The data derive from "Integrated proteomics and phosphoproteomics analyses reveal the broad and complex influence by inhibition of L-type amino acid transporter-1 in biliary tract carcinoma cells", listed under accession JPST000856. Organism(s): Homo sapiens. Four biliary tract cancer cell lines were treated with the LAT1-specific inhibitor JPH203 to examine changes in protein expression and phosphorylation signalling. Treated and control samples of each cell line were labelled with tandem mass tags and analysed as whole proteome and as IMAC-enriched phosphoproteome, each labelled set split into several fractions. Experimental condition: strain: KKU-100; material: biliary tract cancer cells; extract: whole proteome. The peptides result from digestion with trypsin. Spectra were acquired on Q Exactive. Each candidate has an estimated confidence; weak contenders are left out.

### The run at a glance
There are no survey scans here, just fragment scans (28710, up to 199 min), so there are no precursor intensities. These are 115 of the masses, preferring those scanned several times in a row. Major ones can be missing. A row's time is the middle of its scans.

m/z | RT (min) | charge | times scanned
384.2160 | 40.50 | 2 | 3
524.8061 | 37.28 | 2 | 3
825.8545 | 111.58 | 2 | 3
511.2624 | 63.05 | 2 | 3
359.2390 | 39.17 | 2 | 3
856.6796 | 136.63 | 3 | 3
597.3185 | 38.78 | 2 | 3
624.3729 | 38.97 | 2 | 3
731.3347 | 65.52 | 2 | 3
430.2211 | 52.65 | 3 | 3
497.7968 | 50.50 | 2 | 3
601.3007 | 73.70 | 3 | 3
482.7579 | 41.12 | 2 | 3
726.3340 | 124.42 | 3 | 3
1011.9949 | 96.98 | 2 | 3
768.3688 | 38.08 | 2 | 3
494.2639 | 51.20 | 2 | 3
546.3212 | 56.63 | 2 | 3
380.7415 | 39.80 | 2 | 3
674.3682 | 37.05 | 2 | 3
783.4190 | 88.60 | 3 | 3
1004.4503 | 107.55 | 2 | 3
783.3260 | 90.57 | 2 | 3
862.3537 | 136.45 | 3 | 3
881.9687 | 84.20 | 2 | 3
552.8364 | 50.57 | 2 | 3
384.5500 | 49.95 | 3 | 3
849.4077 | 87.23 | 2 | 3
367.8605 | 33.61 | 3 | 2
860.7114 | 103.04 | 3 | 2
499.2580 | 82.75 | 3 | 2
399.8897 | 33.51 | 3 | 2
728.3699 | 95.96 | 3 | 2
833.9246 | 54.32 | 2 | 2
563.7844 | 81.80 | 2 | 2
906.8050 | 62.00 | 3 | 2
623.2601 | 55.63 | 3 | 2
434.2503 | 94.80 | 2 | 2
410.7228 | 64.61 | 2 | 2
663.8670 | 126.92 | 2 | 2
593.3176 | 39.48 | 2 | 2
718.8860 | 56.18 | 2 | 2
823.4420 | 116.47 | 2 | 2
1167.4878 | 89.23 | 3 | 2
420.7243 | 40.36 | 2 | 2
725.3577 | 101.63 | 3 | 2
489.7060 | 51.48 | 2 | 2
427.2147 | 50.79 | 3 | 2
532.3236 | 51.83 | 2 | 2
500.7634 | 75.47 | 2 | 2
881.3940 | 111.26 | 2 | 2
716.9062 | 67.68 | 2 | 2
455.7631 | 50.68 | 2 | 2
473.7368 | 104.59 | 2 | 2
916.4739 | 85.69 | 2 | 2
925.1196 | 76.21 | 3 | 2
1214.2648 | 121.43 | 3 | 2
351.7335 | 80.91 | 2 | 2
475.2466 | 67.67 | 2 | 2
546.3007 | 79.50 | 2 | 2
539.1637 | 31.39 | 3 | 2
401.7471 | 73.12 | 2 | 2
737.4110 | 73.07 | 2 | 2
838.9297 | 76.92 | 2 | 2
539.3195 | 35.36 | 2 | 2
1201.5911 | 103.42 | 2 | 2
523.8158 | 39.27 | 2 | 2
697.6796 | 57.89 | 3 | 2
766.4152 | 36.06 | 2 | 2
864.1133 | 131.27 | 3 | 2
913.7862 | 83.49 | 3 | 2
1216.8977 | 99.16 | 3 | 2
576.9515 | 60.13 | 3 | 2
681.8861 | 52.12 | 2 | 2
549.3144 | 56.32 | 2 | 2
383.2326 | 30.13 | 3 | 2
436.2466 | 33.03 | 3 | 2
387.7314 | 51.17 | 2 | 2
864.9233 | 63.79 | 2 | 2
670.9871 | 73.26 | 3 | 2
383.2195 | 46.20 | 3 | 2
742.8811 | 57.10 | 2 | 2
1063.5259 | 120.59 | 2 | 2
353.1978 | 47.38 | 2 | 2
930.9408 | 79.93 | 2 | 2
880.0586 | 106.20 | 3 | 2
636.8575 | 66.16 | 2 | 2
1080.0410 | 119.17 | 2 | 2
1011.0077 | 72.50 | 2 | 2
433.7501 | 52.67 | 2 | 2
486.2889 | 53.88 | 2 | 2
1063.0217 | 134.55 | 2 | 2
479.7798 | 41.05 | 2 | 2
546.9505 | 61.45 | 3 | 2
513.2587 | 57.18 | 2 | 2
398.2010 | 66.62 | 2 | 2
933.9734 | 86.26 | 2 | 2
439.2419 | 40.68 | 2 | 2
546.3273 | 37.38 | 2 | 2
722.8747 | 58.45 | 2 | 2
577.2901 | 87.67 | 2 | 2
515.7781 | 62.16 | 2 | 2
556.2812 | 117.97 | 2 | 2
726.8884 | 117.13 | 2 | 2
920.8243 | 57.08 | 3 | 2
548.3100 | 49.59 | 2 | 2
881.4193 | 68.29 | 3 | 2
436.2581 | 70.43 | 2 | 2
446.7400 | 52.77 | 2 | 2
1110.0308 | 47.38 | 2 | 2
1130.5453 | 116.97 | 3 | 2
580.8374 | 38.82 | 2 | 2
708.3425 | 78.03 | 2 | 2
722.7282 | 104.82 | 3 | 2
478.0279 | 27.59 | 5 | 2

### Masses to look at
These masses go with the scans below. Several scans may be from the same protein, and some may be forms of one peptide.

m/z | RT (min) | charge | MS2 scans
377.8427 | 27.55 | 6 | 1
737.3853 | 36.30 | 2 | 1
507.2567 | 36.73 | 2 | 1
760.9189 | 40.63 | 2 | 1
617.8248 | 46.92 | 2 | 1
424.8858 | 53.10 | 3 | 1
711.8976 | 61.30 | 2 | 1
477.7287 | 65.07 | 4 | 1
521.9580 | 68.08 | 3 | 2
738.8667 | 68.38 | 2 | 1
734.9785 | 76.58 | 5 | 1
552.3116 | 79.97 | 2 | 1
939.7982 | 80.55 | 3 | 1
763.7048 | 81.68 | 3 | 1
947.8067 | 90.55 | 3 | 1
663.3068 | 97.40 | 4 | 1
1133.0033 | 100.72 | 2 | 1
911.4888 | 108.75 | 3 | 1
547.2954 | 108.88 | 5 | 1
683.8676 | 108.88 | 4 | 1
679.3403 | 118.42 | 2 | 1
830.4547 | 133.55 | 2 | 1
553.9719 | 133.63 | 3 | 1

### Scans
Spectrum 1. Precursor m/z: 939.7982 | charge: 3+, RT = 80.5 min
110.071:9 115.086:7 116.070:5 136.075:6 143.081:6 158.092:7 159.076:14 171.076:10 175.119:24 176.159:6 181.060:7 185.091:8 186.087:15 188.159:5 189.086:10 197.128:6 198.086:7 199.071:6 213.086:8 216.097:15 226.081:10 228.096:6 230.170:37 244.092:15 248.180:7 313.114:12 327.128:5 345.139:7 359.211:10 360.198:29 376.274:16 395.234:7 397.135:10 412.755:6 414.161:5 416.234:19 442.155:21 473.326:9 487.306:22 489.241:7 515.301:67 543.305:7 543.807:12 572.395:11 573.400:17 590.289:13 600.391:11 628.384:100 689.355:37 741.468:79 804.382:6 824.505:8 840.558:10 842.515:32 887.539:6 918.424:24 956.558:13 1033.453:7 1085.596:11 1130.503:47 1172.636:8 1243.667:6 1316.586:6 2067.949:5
Rank 1: [TMT6plex]-EGVILTNESAASTGQPDNDVTEGQR
Confidence in the match: 99%
Source protein: RNA cytosine C(5)-methyltransferase NSUN2 (NSUN2, Q08J23)
What each peak is: 628.384 (b4), 741.468 (b5), 515.301 (b3), 1130.503 (y10), 230.170 (whole tag), 689.355 (y6), 842.515 (b6), 360.198 (y3), 175.119 (y1), 918.424 (y8), 487.306 (a3), 442.155 (int. PDND), 416.234 (b2), 244.092 (int. NE), 216.097 (int. TN), 186.087 (int. GQ), 159.076 (int. SA), 956.558 (b7), 590.289 (y5), 600.391 (a4), 1085.596 (b8), 171.076 (int. ST-H2O), 359.211 (b1), 226.081 (int. NE-H2O), 189.086 (int. ST), 185.091 (int. PD-CO), 213.086 (int. PD), 1172.636 (b9), 824.505 (b6-H2O), 345.139 (int. TNE), 115.086 (int. AA-CO), 489.241 (y4), 1033.453 (y9), 158.092 (y1-NH3), 198.086 (int. TN-H2O), 804.382 (y7), 1243.667 (b10), 143.081 (int. AA), 327.128 (int. PDN)

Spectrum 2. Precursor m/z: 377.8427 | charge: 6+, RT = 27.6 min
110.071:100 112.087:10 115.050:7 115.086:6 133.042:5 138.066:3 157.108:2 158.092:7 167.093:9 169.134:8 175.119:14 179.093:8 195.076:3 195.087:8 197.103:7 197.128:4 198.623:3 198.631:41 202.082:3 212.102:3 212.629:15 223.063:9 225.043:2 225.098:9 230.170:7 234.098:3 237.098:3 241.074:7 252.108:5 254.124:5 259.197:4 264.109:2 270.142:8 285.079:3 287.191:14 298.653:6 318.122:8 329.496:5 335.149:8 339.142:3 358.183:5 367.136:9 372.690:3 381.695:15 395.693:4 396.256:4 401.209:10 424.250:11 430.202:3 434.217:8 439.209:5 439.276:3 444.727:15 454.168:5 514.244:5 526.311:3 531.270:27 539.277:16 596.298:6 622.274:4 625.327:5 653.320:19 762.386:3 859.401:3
Rank 1: [TMT6plex]-GHDGGHSHGGDMSNRPVC[Carbamidomethyl]R
Confidence in the match: 99%
Source protein: Serine/threonine-protein phosphatase 1 regulatory subunit 10 (PPP1R10, Q96QC0)
What each peak is: 110.071 (Imm-H), 531.270 (y4), 653.320 (b5), 539.277 (b3), 444.727 (y7(2+)), 212.629 (b2(2+)), 175.119 (y1), 287.191 (b1), 424.250 (b2), 112.087 (Imm-R-NH3), 401.209 (y6(2+)), 367.136 (int. HDGG), 225.098 (int. HS), 167.093 (int. GH-CO), 318.122 (y2-NH3), 434.217 (y3), 335.149 (y2), 195.087 (int. GH), 270.142 (b3(2+)), 169.134 (int. PV-CO), 230.170 (whole tag), 158.092 (y1-NH3), 197.103 (int. HS-CO), 115.050 (int. GG), 596.298 (b4), 298.653 (b4(2+)), 358.183 (int. SNR), 439.209 (b7(2+)), 514.244 (y4-NH3), 133.042 (Imm-C(cam)), 252.108 (int. GGH), 625.327 (a5), 622.274 (b11(2+)), 396.256 (a2), 259.197 (a1), 395.693 (b6(2+)), 197.128 (int. PV), 339.142 (int. GGHS), 430.202 (b7-H2O(2+)), 859.401 (b7-H2O), 202.082 (int. SN), 157.108 (y1-H2O)

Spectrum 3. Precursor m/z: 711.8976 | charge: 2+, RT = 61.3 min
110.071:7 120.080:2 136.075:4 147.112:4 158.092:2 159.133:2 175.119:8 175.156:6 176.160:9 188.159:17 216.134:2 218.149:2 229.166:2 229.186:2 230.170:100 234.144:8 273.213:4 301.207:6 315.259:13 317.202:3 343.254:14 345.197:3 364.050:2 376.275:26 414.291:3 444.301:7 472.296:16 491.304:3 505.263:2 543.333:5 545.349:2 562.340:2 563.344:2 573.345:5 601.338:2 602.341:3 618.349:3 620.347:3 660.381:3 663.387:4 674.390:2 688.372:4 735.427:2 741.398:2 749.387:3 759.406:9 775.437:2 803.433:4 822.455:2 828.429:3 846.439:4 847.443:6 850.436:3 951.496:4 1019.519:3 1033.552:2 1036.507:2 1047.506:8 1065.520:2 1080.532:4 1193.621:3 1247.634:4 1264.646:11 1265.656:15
Rank 1: [TMT6plex]-LEESATGEK[TMT6plex] picked at isotope +1
Confidence in the match: 99%
Source protein: Zinc finger protein Rlf (RLF, Q13129)
What each peak is: 230.170 (whole tag), 376.275 (y1), 472.296 (b2), 343.254 (b1), 315.259 (a1), 759.406 (b5), 444.301 (a2), 573.345 (a3), 688.372 (b4), 663.387 (y4), 660.381 (a4), 602.341 (b3 iso1), 601.338 (b3), 563.344 (y3 iso1), 562.340 (y3), 741.398 (b5-H2O)

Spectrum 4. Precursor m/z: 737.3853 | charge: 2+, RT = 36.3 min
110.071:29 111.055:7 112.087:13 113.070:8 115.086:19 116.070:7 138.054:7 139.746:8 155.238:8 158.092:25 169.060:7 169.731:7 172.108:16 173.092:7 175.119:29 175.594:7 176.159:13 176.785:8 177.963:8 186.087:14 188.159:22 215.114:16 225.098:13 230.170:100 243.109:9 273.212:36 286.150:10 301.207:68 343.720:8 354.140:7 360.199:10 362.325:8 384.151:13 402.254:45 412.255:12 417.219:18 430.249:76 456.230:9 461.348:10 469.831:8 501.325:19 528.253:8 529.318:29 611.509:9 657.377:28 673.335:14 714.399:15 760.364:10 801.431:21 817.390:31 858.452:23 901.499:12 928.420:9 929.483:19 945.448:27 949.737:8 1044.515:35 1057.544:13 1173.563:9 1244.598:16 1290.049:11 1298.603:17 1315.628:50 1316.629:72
Rank 1: [TMT6plex]-AEVQGSGAQGGAGR
Confidence in the match: 99%
Source protein: 3'-5' exoribonuclease HELZ2 (HELZ2, Q9BYK8)
What each peak is: 230.170 (whole tag), 430.249 (b2), 301.207 (b1), 402.254 (a2), 273.212 (a1), 1044.515 (y12), 817.390 (y10), 529.318 (b3), 175.119 (y1), 657.377 (b4), 945.448 (y11), 158.092 (y1-NH3), 858.452 (b7), 801.431 (b6), 929.483 (b8), 501.325 (a3), 417.219 (y5), 215.114 (y2-NH3), 714.399 (b5), 186.087 (int. QG), 673.335 (y8), 112.087 (Imm-R-NH3), 1057.544 (b9), 360.199 (y4), 286.150 (y3-NH3), 760.364 (y9), 928.420 (y11-NH3), 243.109 (int. QGG), 1173.563 (y13), 528.253 (y6-NH3)

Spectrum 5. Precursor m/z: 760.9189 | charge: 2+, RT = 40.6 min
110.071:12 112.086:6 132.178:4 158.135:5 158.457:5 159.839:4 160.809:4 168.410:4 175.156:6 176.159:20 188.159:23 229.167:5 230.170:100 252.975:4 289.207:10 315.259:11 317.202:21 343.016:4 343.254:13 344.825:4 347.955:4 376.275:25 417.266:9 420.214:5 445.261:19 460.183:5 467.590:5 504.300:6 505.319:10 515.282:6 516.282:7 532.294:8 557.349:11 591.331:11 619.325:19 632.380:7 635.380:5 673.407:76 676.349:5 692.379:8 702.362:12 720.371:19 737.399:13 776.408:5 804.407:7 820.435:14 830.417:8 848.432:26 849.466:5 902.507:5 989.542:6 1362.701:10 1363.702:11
Rank 1: [TMT6plex]-SQSSTQPAEK[TMT6plex]
Confidence in the match: 99%
Source protein: Serine/threonine-protein phosphatase 1 regulatory subunit 10 (PPP1R10, Q96QC0)
What each peak is: 230.170 (whole tag), 673.407 (y4), 848.432 (b6), 376.275 (y1), 317.202 (b1), 445.261 (b2), 619.325 (b4), 720.371 (b5), 820.435 (a6), 702.362 (b5-H2O), 591.331 (a4), 505.319 (y2), 289.207 (a1), 417.266 (a2), 532.294 (b3), 692.379 (a5), 830.417 (b6-H2O), 989.542 (y7), 504.300 (a3), 902.507 (y6)

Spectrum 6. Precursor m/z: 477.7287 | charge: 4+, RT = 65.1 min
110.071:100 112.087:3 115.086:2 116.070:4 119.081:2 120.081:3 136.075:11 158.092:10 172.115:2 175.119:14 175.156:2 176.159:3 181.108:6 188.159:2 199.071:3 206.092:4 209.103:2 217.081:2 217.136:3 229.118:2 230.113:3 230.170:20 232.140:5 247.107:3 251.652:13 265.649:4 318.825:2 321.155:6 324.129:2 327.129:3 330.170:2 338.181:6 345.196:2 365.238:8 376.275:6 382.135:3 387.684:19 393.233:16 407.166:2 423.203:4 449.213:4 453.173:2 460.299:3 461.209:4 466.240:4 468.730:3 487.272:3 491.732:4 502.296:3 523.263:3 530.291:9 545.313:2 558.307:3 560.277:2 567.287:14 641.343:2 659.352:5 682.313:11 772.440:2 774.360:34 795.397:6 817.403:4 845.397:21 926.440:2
Rank 1: [TMT6plex]-YHEDAHMLDTQYR
Confidence in the match: 99%
Source protein: 3'-5' exoribonuclease HELZ2 (HELZ2, Q9BYK8)
What each peak is: 110.071 (Imm-H), 774.360 (b4), 845.397 (b5), 230.170 (whole tag), 387.684 (b4(2+)), 393.233 (b1), 175.119 (y1), 567.287 (y4), 136.075 (Imm-Y), 682.313 (y5), 158.092 (y1-NH3), 530.291 (b2), 365.238 (a1), 338.181 (y2), 321.155 (y2-NH3), 181.108 (int. AH-CO), 795.397 (y6), 449.213 (y3-NH3), 466.240 (y3), 265.649 (b2(2+)), 491.732 (b6(2+)), 817.403 (a5), 423.203 (b5(2+)), 502.296 (a2), 199.071 (int. DT-H2O), 112.087 (Imm-R-NH3), 382.135 (int. HED), 230.113 (int. TQ), 209.103 (int. AH), 926.440 (y7), 330.170 (b3(2+)), 324.129 (int. DAH), 229.118 (int. LD), 453.173 (int. HEDA), 217.081 (int. DT)
Another precursor seems to contribute: [TMT6plex]-QEATLVVGGDGR, charge 3, m/z 477.60; its peaks: 232.140 (y2), 461.209 (y5), 487.272 (b2), 558.307 (b3), 560.277 (y6), 659.352 (b4), 772.440 (b5)

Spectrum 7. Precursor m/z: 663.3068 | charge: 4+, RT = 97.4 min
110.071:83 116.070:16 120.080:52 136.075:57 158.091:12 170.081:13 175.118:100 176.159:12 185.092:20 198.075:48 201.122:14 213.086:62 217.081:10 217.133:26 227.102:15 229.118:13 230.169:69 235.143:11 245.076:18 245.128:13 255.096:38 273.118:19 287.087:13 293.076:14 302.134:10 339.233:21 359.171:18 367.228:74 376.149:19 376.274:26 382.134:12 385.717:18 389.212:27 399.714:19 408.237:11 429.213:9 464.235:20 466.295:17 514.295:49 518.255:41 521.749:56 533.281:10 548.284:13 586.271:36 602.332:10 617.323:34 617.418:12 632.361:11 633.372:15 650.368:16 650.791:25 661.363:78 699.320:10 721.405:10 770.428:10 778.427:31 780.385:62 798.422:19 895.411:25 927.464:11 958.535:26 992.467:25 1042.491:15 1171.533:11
Rank 1: [TMT6plex]-HFFHEDEEPFNPDYVEVDR
Confidence in the match: 99%
Source protein: Chromodomain-helicase-DNA-binding protein 8 (CHD8, Q9HCK8)
What each peak is: 175.118 (y1), 110.071 (Imm-H), 661.363 (b3), 367.228 (b1), 230.169 (whole tag), 213.086 (int. PD), 780.385 (y6), 136.075 (Imm-Y), 521.749 (b6(2+)), 120.080 (Imm-F), 514.295 (b2), 518.255 (y4), 586.271 (b7(2+)), 617.323 (y5), 389.212 (y3), 217.133 (int. PF-CO), 895.411 (y7), 992.467 (y8), 650.791 (b8(2+)), 339.233 (a1), 185.092 (int. PD-CO), 464.235 (b5(2+)), 376.149 (int. PDY), 798.422 (b4), 399.714 (b4(2+)), 273.118 (y2-NH3), 359.171 (int. PFN), 245.076 (int. ED), 1042.491 (b6), 633.372 (a3), 227.102 (int. EP), 201.122 (int. VE-CO), 229.118 (int. VE), 245.128 (int. PF), 158.091 (y1-NH3), 382.134 (int. HED), 1171.533 (b7), 927.464 (b5), 217.081 (int. ED-CO), 699.320 (b9(2+)), 770.428 (a4)

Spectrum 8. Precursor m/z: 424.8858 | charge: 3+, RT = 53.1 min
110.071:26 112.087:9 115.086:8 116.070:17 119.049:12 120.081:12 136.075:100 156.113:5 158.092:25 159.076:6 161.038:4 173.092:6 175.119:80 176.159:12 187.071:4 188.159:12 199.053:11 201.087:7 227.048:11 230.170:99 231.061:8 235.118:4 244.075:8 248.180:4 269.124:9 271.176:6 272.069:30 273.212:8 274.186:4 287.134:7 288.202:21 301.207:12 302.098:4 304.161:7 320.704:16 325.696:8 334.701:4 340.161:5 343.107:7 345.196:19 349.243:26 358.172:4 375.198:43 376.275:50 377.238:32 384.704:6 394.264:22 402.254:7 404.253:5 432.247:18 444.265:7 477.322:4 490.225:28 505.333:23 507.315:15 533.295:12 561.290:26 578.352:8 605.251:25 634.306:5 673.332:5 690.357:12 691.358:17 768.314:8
Rank 1: FK[TMT6plex]YDDAER
Confidence in the match: 99%
Source protein: Elongation factor 1-delta (EEF1D, P29692)
What each peak is: 136.075 (Imm-Y), 230.170 (whole tag), 175.119 (y1), 375.198 (y3), 490.225 (y4), 605.251 (y5), 158.092 (y1-NH3), 505.333 (b2), 120.081 (Imm-F), 112.087 (Imm-R-NH3), 325.696 (b3-H2O(2+)), 768.314 (y6), 304.161 (y2), 287.134 (y2-NH3), 334.701 (b3(2+)), 302.098 (int. DDA), 358.172 (y3-NH3)

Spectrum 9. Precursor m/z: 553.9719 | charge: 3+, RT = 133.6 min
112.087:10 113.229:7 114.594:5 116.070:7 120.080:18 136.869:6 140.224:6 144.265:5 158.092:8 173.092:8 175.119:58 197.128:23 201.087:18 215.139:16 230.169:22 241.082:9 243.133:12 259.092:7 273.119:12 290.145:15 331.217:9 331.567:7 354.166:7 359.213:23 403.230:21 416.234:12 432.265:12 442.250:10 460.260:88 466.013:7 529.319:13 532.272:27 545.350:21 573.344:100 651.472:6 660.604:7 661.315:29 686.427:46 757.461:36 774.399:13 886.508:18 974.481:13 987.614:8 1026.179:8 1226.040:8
Rank 1: [TMT6plex]-ETLIAEIEELDR
Confidence in the match: 99%
Source protein: Thyroid receptor-interacting protein 11 (TRIP11, Q15643)
What each peak is: 573.344 (b3), 460.260 (b2), 175.119 (y1), 686.427 (b4), 757.461 (b5), 661.315 (y5), 532.272 (y4), 359.213 (b1), 197.128 (int. TL-H2O), 230.169 (whole tag), 403.230 (y3), 545.350 (a3), 886.508 (b6), 201.087 (int. AE), 215.139 (int. TL), 290.145 (y2), 774.399 (y6), 974.481 (y8), 243.133 (int. EI), 432.265 (a2), 273.119 (y2-NH3), 112.087 (Imm-R-NH3), 442.250 (b2-H2O), 331.217 (a1), 241.082 (int. EE-H2O), 158.092 (y1-NH3), 173.092 (int. AE-CO), 259.092 (int. EE)

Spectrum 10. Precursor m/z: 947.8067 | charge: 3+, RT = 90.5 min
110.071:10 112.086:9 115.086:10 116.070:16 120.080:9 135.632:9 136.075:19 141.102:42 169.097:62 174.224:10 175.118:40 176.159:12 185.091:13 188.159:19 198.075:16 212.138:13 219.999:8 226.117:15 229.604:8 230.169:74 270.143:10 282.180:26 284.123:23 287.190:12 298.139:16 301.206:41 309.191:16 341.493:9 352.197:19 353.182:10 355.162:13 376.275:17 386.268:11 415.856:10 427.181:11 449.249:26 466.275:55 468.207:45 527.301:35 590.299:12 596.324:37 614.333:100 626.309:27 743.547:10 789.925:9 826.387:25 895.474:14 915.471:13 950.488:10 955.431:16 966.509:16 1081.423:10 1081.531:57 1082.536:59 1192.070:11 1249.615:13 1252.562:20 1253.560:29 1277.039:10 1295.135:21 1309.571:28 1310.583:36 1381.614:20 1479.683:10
Rank 1: [TMT6plex]-APESPPSADPALVAGPAEEAEC[Carbamidomethyl]PPPR
Confidence in the match: 99%
Source protein: DNA-directed RNA polymerase II subunit GRINL1A, isoforms 4/5 (POLR2M, Q6EEV4)
What each peak is: 614.333 (b4), 230.169 (whole tag), 169.097 (int. PA), 1082.536 (b9 iso1), 1081.531 (b9), 466.275 (y4), 468.207 (int. PPSAD), 141.102 (int. PA-CO), 301.206 (b1), 175.118 (y1), 596.324 (b4-H2O), 1310.583 (y12 iso1), 527.301 (b3), 1253.560 (y11 iso1), 1309.571 (y12), 626.309 (y5), 449.249 (y4-NH3), 282.180 (int. PAL), 826.387 (y7), 284.123 (int. ADP), 1252.562 (y11), 352.197 (y3-NH3), 298.139 (int. PAE), 955.431 (y8), 966.509 (b8), 226.117 (int. AGP), 895.474 (b7), 185.091 (int. SP), 355.162 (int. ADPA), 1249.615 (b11), 427.181 (int. PAEE), 1479.683 (y14), 353.182 (int. PPSA), 112.086 (Imm-R-NH3)

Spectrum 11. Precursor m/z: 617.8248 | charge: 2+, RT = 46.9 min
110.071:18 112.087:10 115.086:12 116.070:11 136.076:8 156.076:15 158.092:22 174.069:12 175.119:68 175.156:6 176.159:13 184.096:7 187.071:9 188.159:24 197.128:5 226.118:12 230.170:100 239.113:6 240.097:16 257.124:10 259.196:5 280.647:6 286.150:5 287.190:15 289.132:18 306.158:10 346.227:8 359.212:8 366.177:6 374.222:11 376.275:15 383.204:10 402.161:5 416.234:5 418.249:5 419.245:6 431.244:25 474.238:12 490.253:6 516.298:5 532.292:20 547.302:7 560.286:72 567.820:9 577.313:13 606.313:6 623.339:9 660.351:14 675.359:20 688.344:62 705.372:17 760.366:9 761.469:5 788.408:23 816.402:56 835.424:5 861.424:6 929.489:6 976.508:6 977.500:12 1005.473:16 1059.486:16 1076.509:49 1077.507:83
Rank 1: [TMT6plex]-GSGEQQIMR
Confidence in the match: 99%
Source protein: Sushi domain-containing protein 5 (SUSD5, O60279)
What each peak is: 230.170 (whole tag), 560.286 (b4), 175.119 (y1), 688.344 (b5), 816.402 (b6), 431.244 (b3), 788.408 (a6), 158.092 (y1-NH3), 532.292 (a4), 675.359 (y5), 289.132 (y2-NH3), 287.190 (b1), 660.351 (a5), 374.222 (b2), 112.087 (Imm-R-NH3), 306.158 (y2), 346.227 (a2), 547.302 (y4), 419.245 (y3), 861.424 (y7), 929.489 (b7), 402.161 (int. SGEQ), 259.196 (a1)

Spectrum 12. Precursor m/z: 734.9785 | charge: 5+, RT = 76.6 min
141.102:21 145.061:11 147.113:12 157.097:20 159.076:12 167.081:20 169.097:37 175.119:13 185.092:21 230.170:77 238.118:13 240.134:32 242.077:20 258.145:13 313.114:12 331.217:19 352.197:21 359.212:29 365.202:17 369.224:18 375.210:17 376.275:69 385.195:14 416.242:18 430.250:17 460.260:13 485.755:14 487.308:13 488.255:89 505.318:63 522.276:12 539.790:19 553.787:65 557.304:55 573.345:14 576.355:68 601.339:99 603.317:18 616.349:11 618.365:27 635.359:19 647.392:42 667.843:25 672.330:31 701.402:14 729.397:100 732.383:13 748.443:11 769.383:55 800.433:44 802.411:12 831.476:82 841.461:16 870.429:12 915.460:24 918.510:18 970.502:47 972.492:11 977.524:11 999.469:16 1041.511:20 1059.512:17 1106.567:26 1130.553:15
Rank 1: [TMT6plex]-EELQAN[Deamidated]GSAPAADK[TMT6plex]EEPAAAGSGAASPSAAEK[TMT6plex]
Confidence in the match: 90%
Source protein: Myristoylated alanine-rich C-kinase substrate (MARCKS, P29966)
What each peak is: 729.397 (b4), 601.339 (b3), 488.255 (b2), 831.476 (y6), 230.170 (whole tag), 376.275 (y1), 576.355 (y3), 505.318 (y2), 800.433 (b5), 647.392 (y4), 169.097 (int. AP), 240.134 (int. APA), 359.212 (b1), 915.460 (b6), 141.102 (int. AP-CO), 185.092 (int. SP), 157.097 (int. SP-CO), 167.081 (int. SP-H2O), 1041.511 (b8-H2O), 331.217 (a1), 416.242 (y6(2+)), 918.510 (y7), 1059.512 (b8), 841.461 (int. PAADK[TMT6plex]E), 1130.553 (b9), 573.345 (a3), 701.402 (a4), 487.308 (y2-H2O), 460.260 (a2), 159.076 (int. SA), 522.276 (y9-NH3(2+)), 145.061 (int. GS), 616.349 (int. K[TMT6plex]EE)

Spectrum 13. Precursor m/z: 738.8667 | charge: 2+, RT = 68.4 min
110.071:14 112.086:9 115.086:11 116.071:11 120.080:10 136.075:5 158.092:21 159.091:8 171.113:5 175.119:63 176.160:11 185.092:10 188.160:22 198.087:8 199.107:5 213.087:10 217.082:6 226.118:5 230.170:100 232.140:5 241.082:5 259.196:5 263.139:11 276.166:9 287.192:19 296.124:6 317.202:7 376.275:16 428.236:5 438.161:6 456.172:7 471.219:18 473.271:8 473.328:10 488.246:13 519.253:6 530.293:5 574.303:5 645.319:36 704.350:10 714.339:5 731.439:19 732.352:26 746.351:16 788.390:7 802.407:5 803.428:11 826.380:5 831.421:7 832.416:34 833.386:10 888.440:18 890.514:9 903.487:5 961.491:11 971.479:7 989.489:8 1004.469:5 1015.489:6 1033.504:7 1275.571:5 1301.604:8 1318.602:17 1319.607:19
Rank 1: [TMT6plex]-GWGDSVGTPSER
Confidence in the match: 99%
Source protein: Lysophosphatidylserine lipase ABHD12 (ABHD12, Q8N2K0)
What each peak is: 230.170 (whole tag), 175.119 (y1), 645.319 (b4), 832.416 (y8), 732.352 (b5), 158.092 (y1-NH3), 287.192 (b1), 888.440 (b7), 471.219 (y4-NH3), 488.246 (y4), 961.491 (a8), 803.428 (a6), 112.086 (Imm-R-NH3), 473.271 (b2), 989.489 (b8), 159.091 (Imm-W), 831.421 (b6), 971.479 (b8-H2O), 259.196 (a1), 530.293 (b3), 1004.469 (y10), 714.339 (b5-H2O)
Another precursor seems to contribute: [TMT6plex]-SQEGDSISVIGR, charge 2, m/z 738.89; its peaks: 232.140 (y2), 574.303 (b3), 731.439 (y7), 746.351 (b5), 833.386 (b6), 903.487 (y9), 1033.504 (b8)

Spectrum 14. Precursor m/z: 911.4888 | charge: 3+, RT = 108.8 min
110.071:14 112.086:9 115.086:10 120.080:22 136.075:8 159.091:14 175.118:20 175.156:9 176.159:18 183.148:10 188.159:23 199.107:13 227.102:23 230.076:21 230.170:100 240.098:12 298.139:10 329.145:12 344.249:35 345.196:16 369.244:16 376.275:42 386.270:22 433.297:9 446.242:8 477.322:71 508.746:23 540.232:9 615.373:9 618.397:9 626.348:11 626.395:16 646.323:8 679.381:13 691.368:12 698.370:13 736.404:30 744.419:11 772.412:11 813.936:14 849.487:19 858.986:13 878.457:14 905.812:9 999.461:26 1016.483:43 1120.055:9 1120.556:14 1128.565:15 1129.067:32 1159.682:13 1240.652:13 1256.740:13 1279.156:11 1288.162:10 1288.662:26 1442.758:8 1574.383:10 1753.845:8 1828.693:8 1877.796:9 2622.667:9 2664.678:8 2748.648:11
Rank 1: [TMT6plex]-RQEEEDLLRVEEQLGSDTK[TMT6plex]
Confidence in the match: 99%
Source protein: Isoform 4 of Inhibitor of nuclear factor kappa-B kinase-interacting protein (IKBIP, Q70UQ0-4)
What each peak is: 230.170 (whole tag), 477.322 (y2), 1016.483 (b6), 376.275 (y1), 1129.067 (b17(2+) iso1), 736.404 (y5), 999.461 (b6-NH3), 508.746 (b6(2+)), 386.270 (b1), 849.487 (y6), 1128.565 (b17(2+)), 878.457 (b12(2+)), 813.936 (b11(2+)), 1120.556 (b17-NH3(2+) iso1), 679.381 (y4), 858.986 (y13(2+)), 691.368 (b9-NH3(2+)), 772.412 (b4), 626.348 (b3-NH3), 744.419 (a4), 905.812 (precursor-NH3(3+)), 615.373 (a3), 112.086 (Imm-R-NH3), 1120.055 (b17-NH3(2+))

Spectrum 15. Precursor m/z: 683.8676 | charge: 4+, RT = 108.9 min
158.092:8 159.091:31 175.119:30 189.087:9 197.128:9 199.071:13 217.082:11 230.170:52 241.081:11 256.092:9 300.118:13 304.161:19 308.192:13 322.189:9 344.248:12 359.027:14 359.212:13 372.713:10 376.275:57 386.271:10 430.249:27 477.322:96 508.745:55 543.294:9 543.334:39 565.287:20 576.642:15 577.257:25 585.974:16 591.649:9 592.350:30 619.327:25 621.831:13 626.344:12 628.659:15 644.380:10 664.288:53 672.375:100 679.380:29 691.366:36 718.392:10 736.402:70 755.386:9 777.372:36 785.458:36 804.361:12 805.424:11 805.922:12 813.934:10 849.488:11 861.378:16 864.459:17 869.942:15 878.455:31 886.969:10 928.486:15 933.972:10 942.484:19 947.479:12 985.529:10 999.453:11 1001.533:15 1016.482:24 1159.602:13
The same neutral mass as scan 14, at another charge and at about the same time. Shared peaks include that scan's b6(2+), b11(2+), b12(2+), y1, y2, y4, y5 and y6.
Rank 1: [TMT6plex]-RQEEEDLLRVEEQLGSDTK[TMT6plex]
Confidence in the match: 99%
Source protein: Isoform 4 of Inhibitor of nuclear factor kappa-B kinase-interacting protein (IKBIP, Q70UQ0-4)
What each peak is: 477.322 (y2), 736.402 (y5), 376.275 (y1), 508.745 (b6(2+)), 230.170 (whole tag), 691.366 (b9-NH3(2+)), 878.455 (b12(2+)), 592.350 (y3), 679.380 (y4), 1016.482 (b6), 565.287 (b7(2+)), 942.484 (b13(2+)), 585.974 (b12(3+)), 628.659 (b13(3+)), 869.942 (b12-NH3(2+)), 621.831 (b8(2+)), 199.071 (int. DT-H2O), 626.344 (b3-NH3), 805.922 (b11-NH3(2+) iso1), 999.453 (b6-NH3), 849.488 (y6), 805.424 (b11-NH3(2+)), 217.082 (int. DT), 813.934 (b11(2+)), 386.271 (b1), 718.392 (y5-H2O), 933.972 (b13-NH3(2+)), 322.189 (b3(2+)), 189.087 (int. DT-CO), 755.386 (b4-NH3)

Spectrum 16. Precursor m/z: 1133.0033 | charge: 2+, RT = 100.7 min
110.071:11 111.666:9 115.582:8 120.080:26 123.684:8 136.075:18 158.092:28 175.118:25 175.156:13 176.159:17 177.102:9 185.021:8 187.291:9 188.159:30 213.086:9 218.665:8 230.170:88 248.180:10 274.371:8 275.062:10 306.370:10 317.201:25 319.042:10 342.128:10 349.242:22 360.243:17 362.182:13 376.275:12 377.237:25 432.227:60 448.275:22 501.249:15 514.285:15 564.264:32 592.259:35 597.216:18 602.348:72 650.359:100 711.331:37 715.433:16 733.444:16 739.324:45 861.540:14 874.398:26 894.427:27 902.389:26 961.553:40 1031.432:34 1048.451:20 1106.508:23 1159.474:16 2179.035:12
Rank 1: [TMT6plex]-SDC[Carbamidomethyl]FYEQPDEDGTLGFR
Confidence in the match: 99%
Source protein: 3'-5' exoribonuclease HELZ2 (HELZ2, Q9BYK8)
What each peak is: 650.359 (y6), 230.170 (whole tag), 432.227 (b2), 739.324 (b4), 711.331 (a4), 592.259 (b3), 1031.432 (b6), 564.264 (a3), 158.092 (y1-NH3), 894.427 (y8), 120.080 (Imm-F), 902.389 (b5), 874.398 (a5), 175.118 (y1), 317.201 (b1), 1106.508 (y10), 136.075 (Imm-Y), 362.182 (y3-NH3), 342.128 (int. PDE), 213.086 (int. PD)

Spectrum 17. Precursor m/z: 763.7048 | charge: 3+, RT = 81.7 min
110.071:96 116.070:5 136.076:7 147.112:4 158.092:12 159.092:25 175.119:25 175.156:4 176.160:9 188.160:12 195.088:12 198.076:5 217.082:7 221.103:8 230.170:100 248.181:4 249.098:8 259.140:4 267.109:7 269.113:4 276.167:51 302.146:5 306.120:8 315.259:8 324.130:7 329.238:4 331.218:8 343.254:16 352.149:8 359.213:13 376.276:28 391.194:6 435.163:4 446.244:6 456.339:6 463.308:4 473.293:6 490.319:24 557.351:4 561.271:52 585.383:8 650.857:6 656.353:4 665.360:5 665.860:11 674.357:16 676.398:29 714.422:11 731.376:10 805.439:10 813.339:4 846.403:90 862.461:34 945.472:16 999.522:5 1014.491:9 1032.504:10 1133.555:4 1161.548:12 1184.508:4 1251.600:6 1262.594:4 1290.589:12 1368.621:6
Rank 1: [TMT6plex]-ESDLGDVSEEHGEWNK[TMT6plex]
Confidence in the match: 99%
Source protein: Centrosomal protein of 97 kDa (CEP97, Q8IW35)
What each peak is: 230.170 (whole tag), 110.071 (Imm-H), 846.403 (b6), 561.271 (b3), 862.461 (y5), 676.398 (y3), 376.276 (y1), 159.092 (Imm-W), 490.319 (y2), 674.357 (b4), 945.472 (b7), 359.213 (b1), 1161.548 (b9), 195.088 (int. HG), 1290.589 (b10), 731.376 (b5), 1032.504 (b8), 805.439 (y4), 1014.491 (b8-H2O), 249.098 (int. EH-H2O), 306.120 (int. EHG-H2O), 331.218 (a1), 324.130 (int. EHG), 267.109 (int. EH), 217.082 (int. SE), 473.293 (y2-NH3), 446.244 (b2), 999.522 (y6), 1133.555 (a9), 1262.594 (a10)

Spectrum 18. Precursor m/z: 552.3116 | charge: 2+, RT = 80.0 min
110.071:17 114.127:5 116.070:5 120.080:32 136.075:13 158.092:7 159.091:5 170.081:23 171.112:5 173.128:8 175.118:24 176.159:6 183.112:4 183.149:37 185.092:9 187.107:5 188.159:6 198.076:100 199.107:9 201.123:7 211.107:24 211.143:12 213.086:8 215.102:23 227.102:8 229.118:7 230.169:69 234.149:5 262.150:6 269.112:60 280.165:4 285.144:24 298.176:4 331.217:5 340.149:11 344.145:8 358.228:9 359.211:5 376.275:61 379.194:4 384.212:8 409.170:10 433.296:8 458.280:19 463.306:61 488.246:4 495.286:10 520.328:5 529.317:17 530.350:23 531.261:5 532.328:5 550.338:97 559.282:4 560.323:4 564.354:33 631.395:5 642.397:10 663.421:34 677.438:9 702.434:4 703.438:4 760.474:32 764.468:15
Rank 1: [Acetyl]-SVDPLSSK[TMT6plex]
Confidence in the match: 99%
Source protein: Transcription factor MafF (MAFF, Q9ULX9)
What each peak is: 550.338 (y3), 230.169 (whole tag), 376.275 (y1), 463.306 (y2), 663.421 (y4), 760.474 (y5), 211.107 (b2-H2O), 344.145 (b3), 229.118 (b2), 201.123 (a2), 532.328 (y3-H2O), 298.176 (int. PLS), 280.165 (int. PLS-H2O)

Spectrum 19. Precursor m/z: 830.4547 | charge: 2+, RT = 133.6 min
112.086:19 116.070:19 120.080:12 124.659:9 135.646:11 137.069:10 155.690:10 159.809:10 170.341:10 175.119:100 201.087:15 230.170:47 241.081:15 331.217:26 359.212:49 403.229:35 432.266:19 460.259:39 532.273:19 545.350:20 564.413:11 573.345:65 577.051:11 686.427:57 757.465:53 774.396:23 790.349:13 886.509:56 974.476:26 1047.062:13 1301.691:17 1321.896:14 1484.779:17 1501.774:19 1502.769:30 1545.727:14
Same neutral mass as scan 9, at another charge and at about the same time. Recurring here: that scan's b4, b5, b6, y1, y3, y4, y6 and y8.
Rank 1: [TMT6plex]-ETLIAEIEELDR
Confidence in the match: 99%
Source protein: Thyroid receptor-interacting protein 11 (TRIP11, Q15643)
What each peak is: 175.119 (y1), 573.345 (b3), 686.427 (b4), 886.509 (b6), 757.465 (b5), 359.212 (b1), 230.170 (whole tag), 460.259 (b2), 403.229 (y3), 331.217 (a1), 974.476 (y8), 774.396 (y6), 545.350 (a3), 432.266 (a2), 112.086 (Imm-R-NH3), 532.273 (y4), 1301.691 (y11), 201.087 (int. AE)

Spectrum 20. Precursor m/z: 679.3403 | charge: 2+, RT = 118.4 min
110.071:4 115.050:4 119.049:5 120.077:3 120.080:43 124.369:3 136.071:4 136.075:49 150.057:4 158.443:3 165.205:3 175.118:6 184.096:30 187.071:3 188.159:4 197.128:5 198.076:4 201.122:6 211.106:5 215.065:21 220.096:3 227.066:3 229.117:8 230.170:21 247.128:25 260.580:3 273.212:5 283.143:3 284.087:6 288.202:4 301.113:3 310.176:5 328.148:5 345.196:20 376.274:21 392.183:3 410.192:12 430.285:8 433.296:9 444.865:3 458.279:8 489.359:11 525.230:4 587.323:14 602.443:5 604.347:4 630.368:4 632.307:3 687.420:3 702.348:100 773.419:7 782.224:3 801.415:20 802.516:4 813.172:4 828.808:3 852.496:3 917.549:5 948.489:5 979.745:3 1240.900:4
Rank 1: unidentified

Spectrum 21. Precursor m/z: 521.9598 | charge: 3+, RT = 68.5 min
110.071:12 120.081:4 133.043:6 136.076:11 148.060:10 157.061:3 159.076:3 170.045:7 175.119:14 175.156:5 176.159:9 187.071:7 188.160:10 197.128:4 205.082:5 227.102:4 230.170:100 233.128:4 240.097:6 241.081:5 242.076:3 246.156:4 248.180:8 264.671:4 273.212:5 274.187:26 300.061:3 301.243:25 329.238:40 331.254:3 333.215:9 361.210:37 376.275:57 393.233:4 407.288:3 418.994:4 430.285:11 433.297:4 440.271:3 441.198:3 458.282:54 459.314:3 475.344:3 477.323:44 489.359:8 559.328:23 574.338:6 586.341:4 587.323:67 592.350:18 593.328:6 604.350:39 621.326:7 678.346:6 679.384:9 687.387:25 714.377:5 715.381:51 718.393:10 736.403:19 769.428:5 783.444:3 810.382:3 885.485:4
Against scan 15, this peptide measures about 1168.58 Da lighter. Recurring here: scan 15's y1, y2, y3, y4 and y5.
Rank 1: [TMT6plex]-VEEQLGSDTK[TMT6plex]
Confidence in the match: 99%
Source protein: Isoform 4 of Inhibitor of nuclear factor kappa-B kinase-interacting protein (IKBIP, Q70UQ0-4)
What each peak is: 230.170 (whole tag), 587.323 (b3), 376.275 (y1), 458.282 (b2), 715.381 (b4), 477.323 (y2), 329.238 (b1), 687.387 (a4), 301.243 (a1), 559.328 (a3), 736.403 (y5), 592.350 (y3), 430.285 (a2), 718.393 (y5-H2O), 679.384 (y4), 574.338 (y3-H2O), 885.485 (b6), 459.314 (y2-H2O), 440.271 (b2-H2O)

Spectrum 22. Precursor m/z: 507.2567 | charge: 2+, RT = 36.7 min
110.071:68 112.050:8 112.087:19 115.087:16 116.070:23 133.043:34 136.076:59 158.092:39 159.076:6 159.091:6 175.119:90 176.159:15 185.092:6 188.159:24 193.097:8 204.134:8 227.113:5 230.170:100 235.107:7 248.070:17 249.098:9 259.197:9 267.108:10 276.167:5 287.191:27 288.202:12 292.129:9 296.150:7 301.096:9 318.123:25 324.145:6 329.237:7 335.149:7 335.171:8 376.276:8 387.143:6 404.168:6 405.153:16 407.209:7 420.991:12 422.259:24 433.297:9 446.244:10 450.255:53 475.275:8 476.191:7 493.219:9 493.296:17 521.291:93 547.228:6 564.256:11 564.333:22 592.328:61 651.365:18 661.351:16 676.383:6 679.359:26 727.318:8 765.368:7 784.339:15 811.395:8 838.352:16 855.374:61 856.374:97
Rank 1: [TMT6plex]-GYAASC[Carbamidomethyl]R
Confidence in the match: 99%
Source protein: Transcription factor MafF (MAFF, Q9ULX9) (or a close relative)
What each peak is: 230.170 (whole tag), 521.291 (b3), 175.119 (y1), 592.328 (b4), 136.076 (Imm-Y), 450.255 (b2), 158.092 (y1-NH3), 133.043 (Imm-C(cam)), 287.191 (b1), 679.359 (b5), 318.123 (y2-NH3), 422.259 (a2), 564.333 (a4), 112.087 (Imm-R-NH3), 651.365 (a5), 493.296 (a3), 248.070 (int. SC[Carbamidomethyl]), 405.153 (y3-NH3), 661.351 (b5-H2O), 564.256 (y5), 493.219 (y4), 259.197 (a1), 727.318 (y6), 235.107 (int. YA), 335.149 (y2), 476.191 (y4-NH3), 547.228 (y5-NH3), 404.168 (y3-H2O), 159.076 (int. AS)

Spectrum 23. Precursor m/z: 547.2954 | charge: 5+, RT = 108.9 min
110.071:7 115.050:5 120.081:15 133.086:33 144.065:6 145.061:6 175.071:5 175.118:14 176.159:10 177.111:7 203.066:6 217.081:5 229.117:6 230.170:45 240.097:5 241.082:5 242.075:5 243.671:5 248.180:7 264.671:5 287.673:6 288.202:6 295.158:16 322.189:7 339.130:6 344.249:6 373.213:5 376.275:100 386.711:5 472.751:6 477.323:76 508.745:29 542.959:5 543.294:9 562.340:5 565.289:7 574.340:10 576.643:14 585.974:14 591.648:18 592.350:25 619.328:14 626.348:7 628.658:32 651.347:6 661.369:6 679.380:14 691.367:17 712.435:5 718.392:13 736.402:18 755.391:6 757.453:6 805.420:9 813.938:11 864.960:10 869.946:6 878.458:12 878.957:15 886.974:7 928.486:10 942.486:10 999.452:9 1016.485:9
Same neutral mass as scan 15, at another charge and at about the same time. Recurring here: that scan's b12(3+), b13(2+), b13(3+), y1, y2, y3, y4 and y5.
Rank 1: [TMT6plex]-RQEEEDLLRVEEQLGSDTK[TMT6plex]
Confidence in the match: 99%
Source protein: Isoform 4 of Inhibitor of nuclear factor kappa-B kinase-interacting protein (IKBIP, Q70UQ0-4)
What each peak is: 376.275 (y1), 477.323 (y2), 230.170 (whole tag), 628.658 (b13(3+)), 508.745 (b6(2+)), 592.350 (y3), 736.402 (y5), 691.367 (b9-NH3(2+)), 878.957 (b12(2+) iso1), 679.380 (y4), 585.974 (b12(3+)), 718.392 (y5-H2O), 878.458 (b12(2+)), 813.938 (b11(2+)), 942.486 (b13(2+)), 574.340 (y3-H2O), 805.420 (b11-NH3(2+)), 543.294 (b11(3+) iso1), 1016.485 (b6), 999.452 (b6-NH3), 565.289 (b7(2+)), 322.189 (b3(2+)), 626.348 (b3-NH3), 869.946 (b12-NH3(2+)), 287.673 (y3-H2O(2+)), 755.391 (b4-NH3), 203.066 (int. SD), 145.061 (int. GS), 229.117 (int. DL), 661.369 (y4-H2O), 386.711 (b4(2+)), 217.081 (int. DT), 542.959 (b11(3+)), 175.071 (int. SD-CO)

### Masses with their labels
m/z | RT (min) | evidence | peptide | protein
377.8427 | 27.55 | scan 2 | [TMT6plex]-GHDGGHSHGGDMSNRPVC[Carbamidomethyl]R | PPP1R10
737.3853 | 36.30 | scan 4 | [TMT6plex]-AEVQGSGAQGGAGR | HELZ2
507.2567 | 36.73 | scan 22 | [TMT6plex]-GYAASC[Carbamidomethyl]R | MAFF (or a close relative)
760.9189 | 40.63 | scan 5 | [TMT6plex]-SQSSTQPAEK[TMT6plex] | PPP1R10
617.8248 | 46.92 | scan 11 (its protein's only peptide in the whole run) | [TMT6plex]-GSGEQQIMR | SUSD5 (rests on one peptide)
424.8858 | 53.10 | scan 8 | FK[TMT6plex]YDDAER | EEF1D
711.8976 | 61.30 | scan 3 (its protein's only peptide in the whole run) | [TMT6plex]-LEESATGEK[TMT6plex] picked at isotope +1 | RLF (rests on one peptide)
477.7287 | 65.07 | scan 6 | [TMT6plex]-YHEDAHMLDTQYR | HELZ2
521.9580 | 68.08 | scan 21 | [TMT6plex]-VEEQLGSDTK[TMT6plex] | IKBIP
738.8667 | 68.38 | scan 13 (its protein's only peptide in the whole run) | [TMT6plex]-GWGDSVGTPSER | ABHD12 (rests on one peptide)
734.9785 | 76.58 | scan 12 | [TMT6plex]-EELQAN[Deamidated]GSAPAADK[TMT6plex]EEPAAAGSGAASPSAAEK[TMT6plex] | MARCKS
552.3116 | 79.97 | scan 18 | [Acetyl]-SVDPLSSK[TMT6plex] | MAFF
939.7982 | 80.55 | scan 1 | [TMT6plex]-EGVILTNESAASTGQPDNDVTEGQR | NSUN2
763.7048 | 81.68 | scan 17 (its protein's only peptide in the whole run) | [TMT6plex]-ESDLGDVSEEHGEWNK[TMT6plex] | CEP97 (rests on one peptide)
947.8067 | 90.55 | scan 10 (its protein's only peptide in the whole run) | [TMT6plex]-APESPPSADPALVAGPAEEAEC[Carbamidomethyl]PPPR | POLR2M (rests on one peptide)
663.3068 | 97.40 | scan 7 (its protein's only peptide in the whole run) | [TMT6plex]-HFFHEDEEPFNPDYVEVDR | CHD8 (rests on one peptide)
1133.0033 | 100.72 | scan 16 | [TMT6plex]-SDC[Carbamidomethyl]FYEQPDEDGTLGFR | HELZ2
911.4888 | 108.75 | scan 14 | [TMT6plex]-RQEEEDLLRVEEQLGSDTK[TMT6plex] | IKBIP
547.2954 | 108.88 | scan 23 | [TMT6plex]-RQEEEDLLRVEEQLGSDTK[TMT6plex] | IKBIP
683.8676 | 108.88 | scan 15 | [TMT6plex]-RQEEEDLLRVEEQLGSDTK[TMT6plex] | IKBIP
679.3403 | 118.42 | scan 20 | unassigned | -
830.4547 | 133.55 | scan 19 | [TMT6plex]-ETLIAEIEELDR | TRIP11
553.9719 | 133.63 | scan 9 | [TMT6plex]-ETLIAEIEELDR | TRIP11

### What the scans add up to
- Scans 2 and 5: 2 peptides of Serine/threonine-protein phosphatase 1 regulatory subunit 10 (PPP1R10, Q96QC0). These scans cover residues 146-155 and 895-913 of its 940 residues.
- Scans 4, 6 and 16: 3 peptides of 3'-5' exoribonuclease HELZ2 (HELZ2, Q9BYK8). These scans cover residues 134-147, 1750-1766 and 2661-2673 of its 2896 residues.
- Scans 14, 15, 21 and 23: 2 peptides of Isoform 4 of Inhibitor of nuclear factor kappa-B kinase-interacting protein (IKBIP, Q70UQ0-4). These scans cover residues 218-236 of its 377 residues.
- Scans 18 and 22: 2 peptides of Transcription factor MafF (MAFF, Q9ULX9). These scans cover residues 2-9 and 63-69 of its 164 residues. 1 of the peptides could also come from a close relative.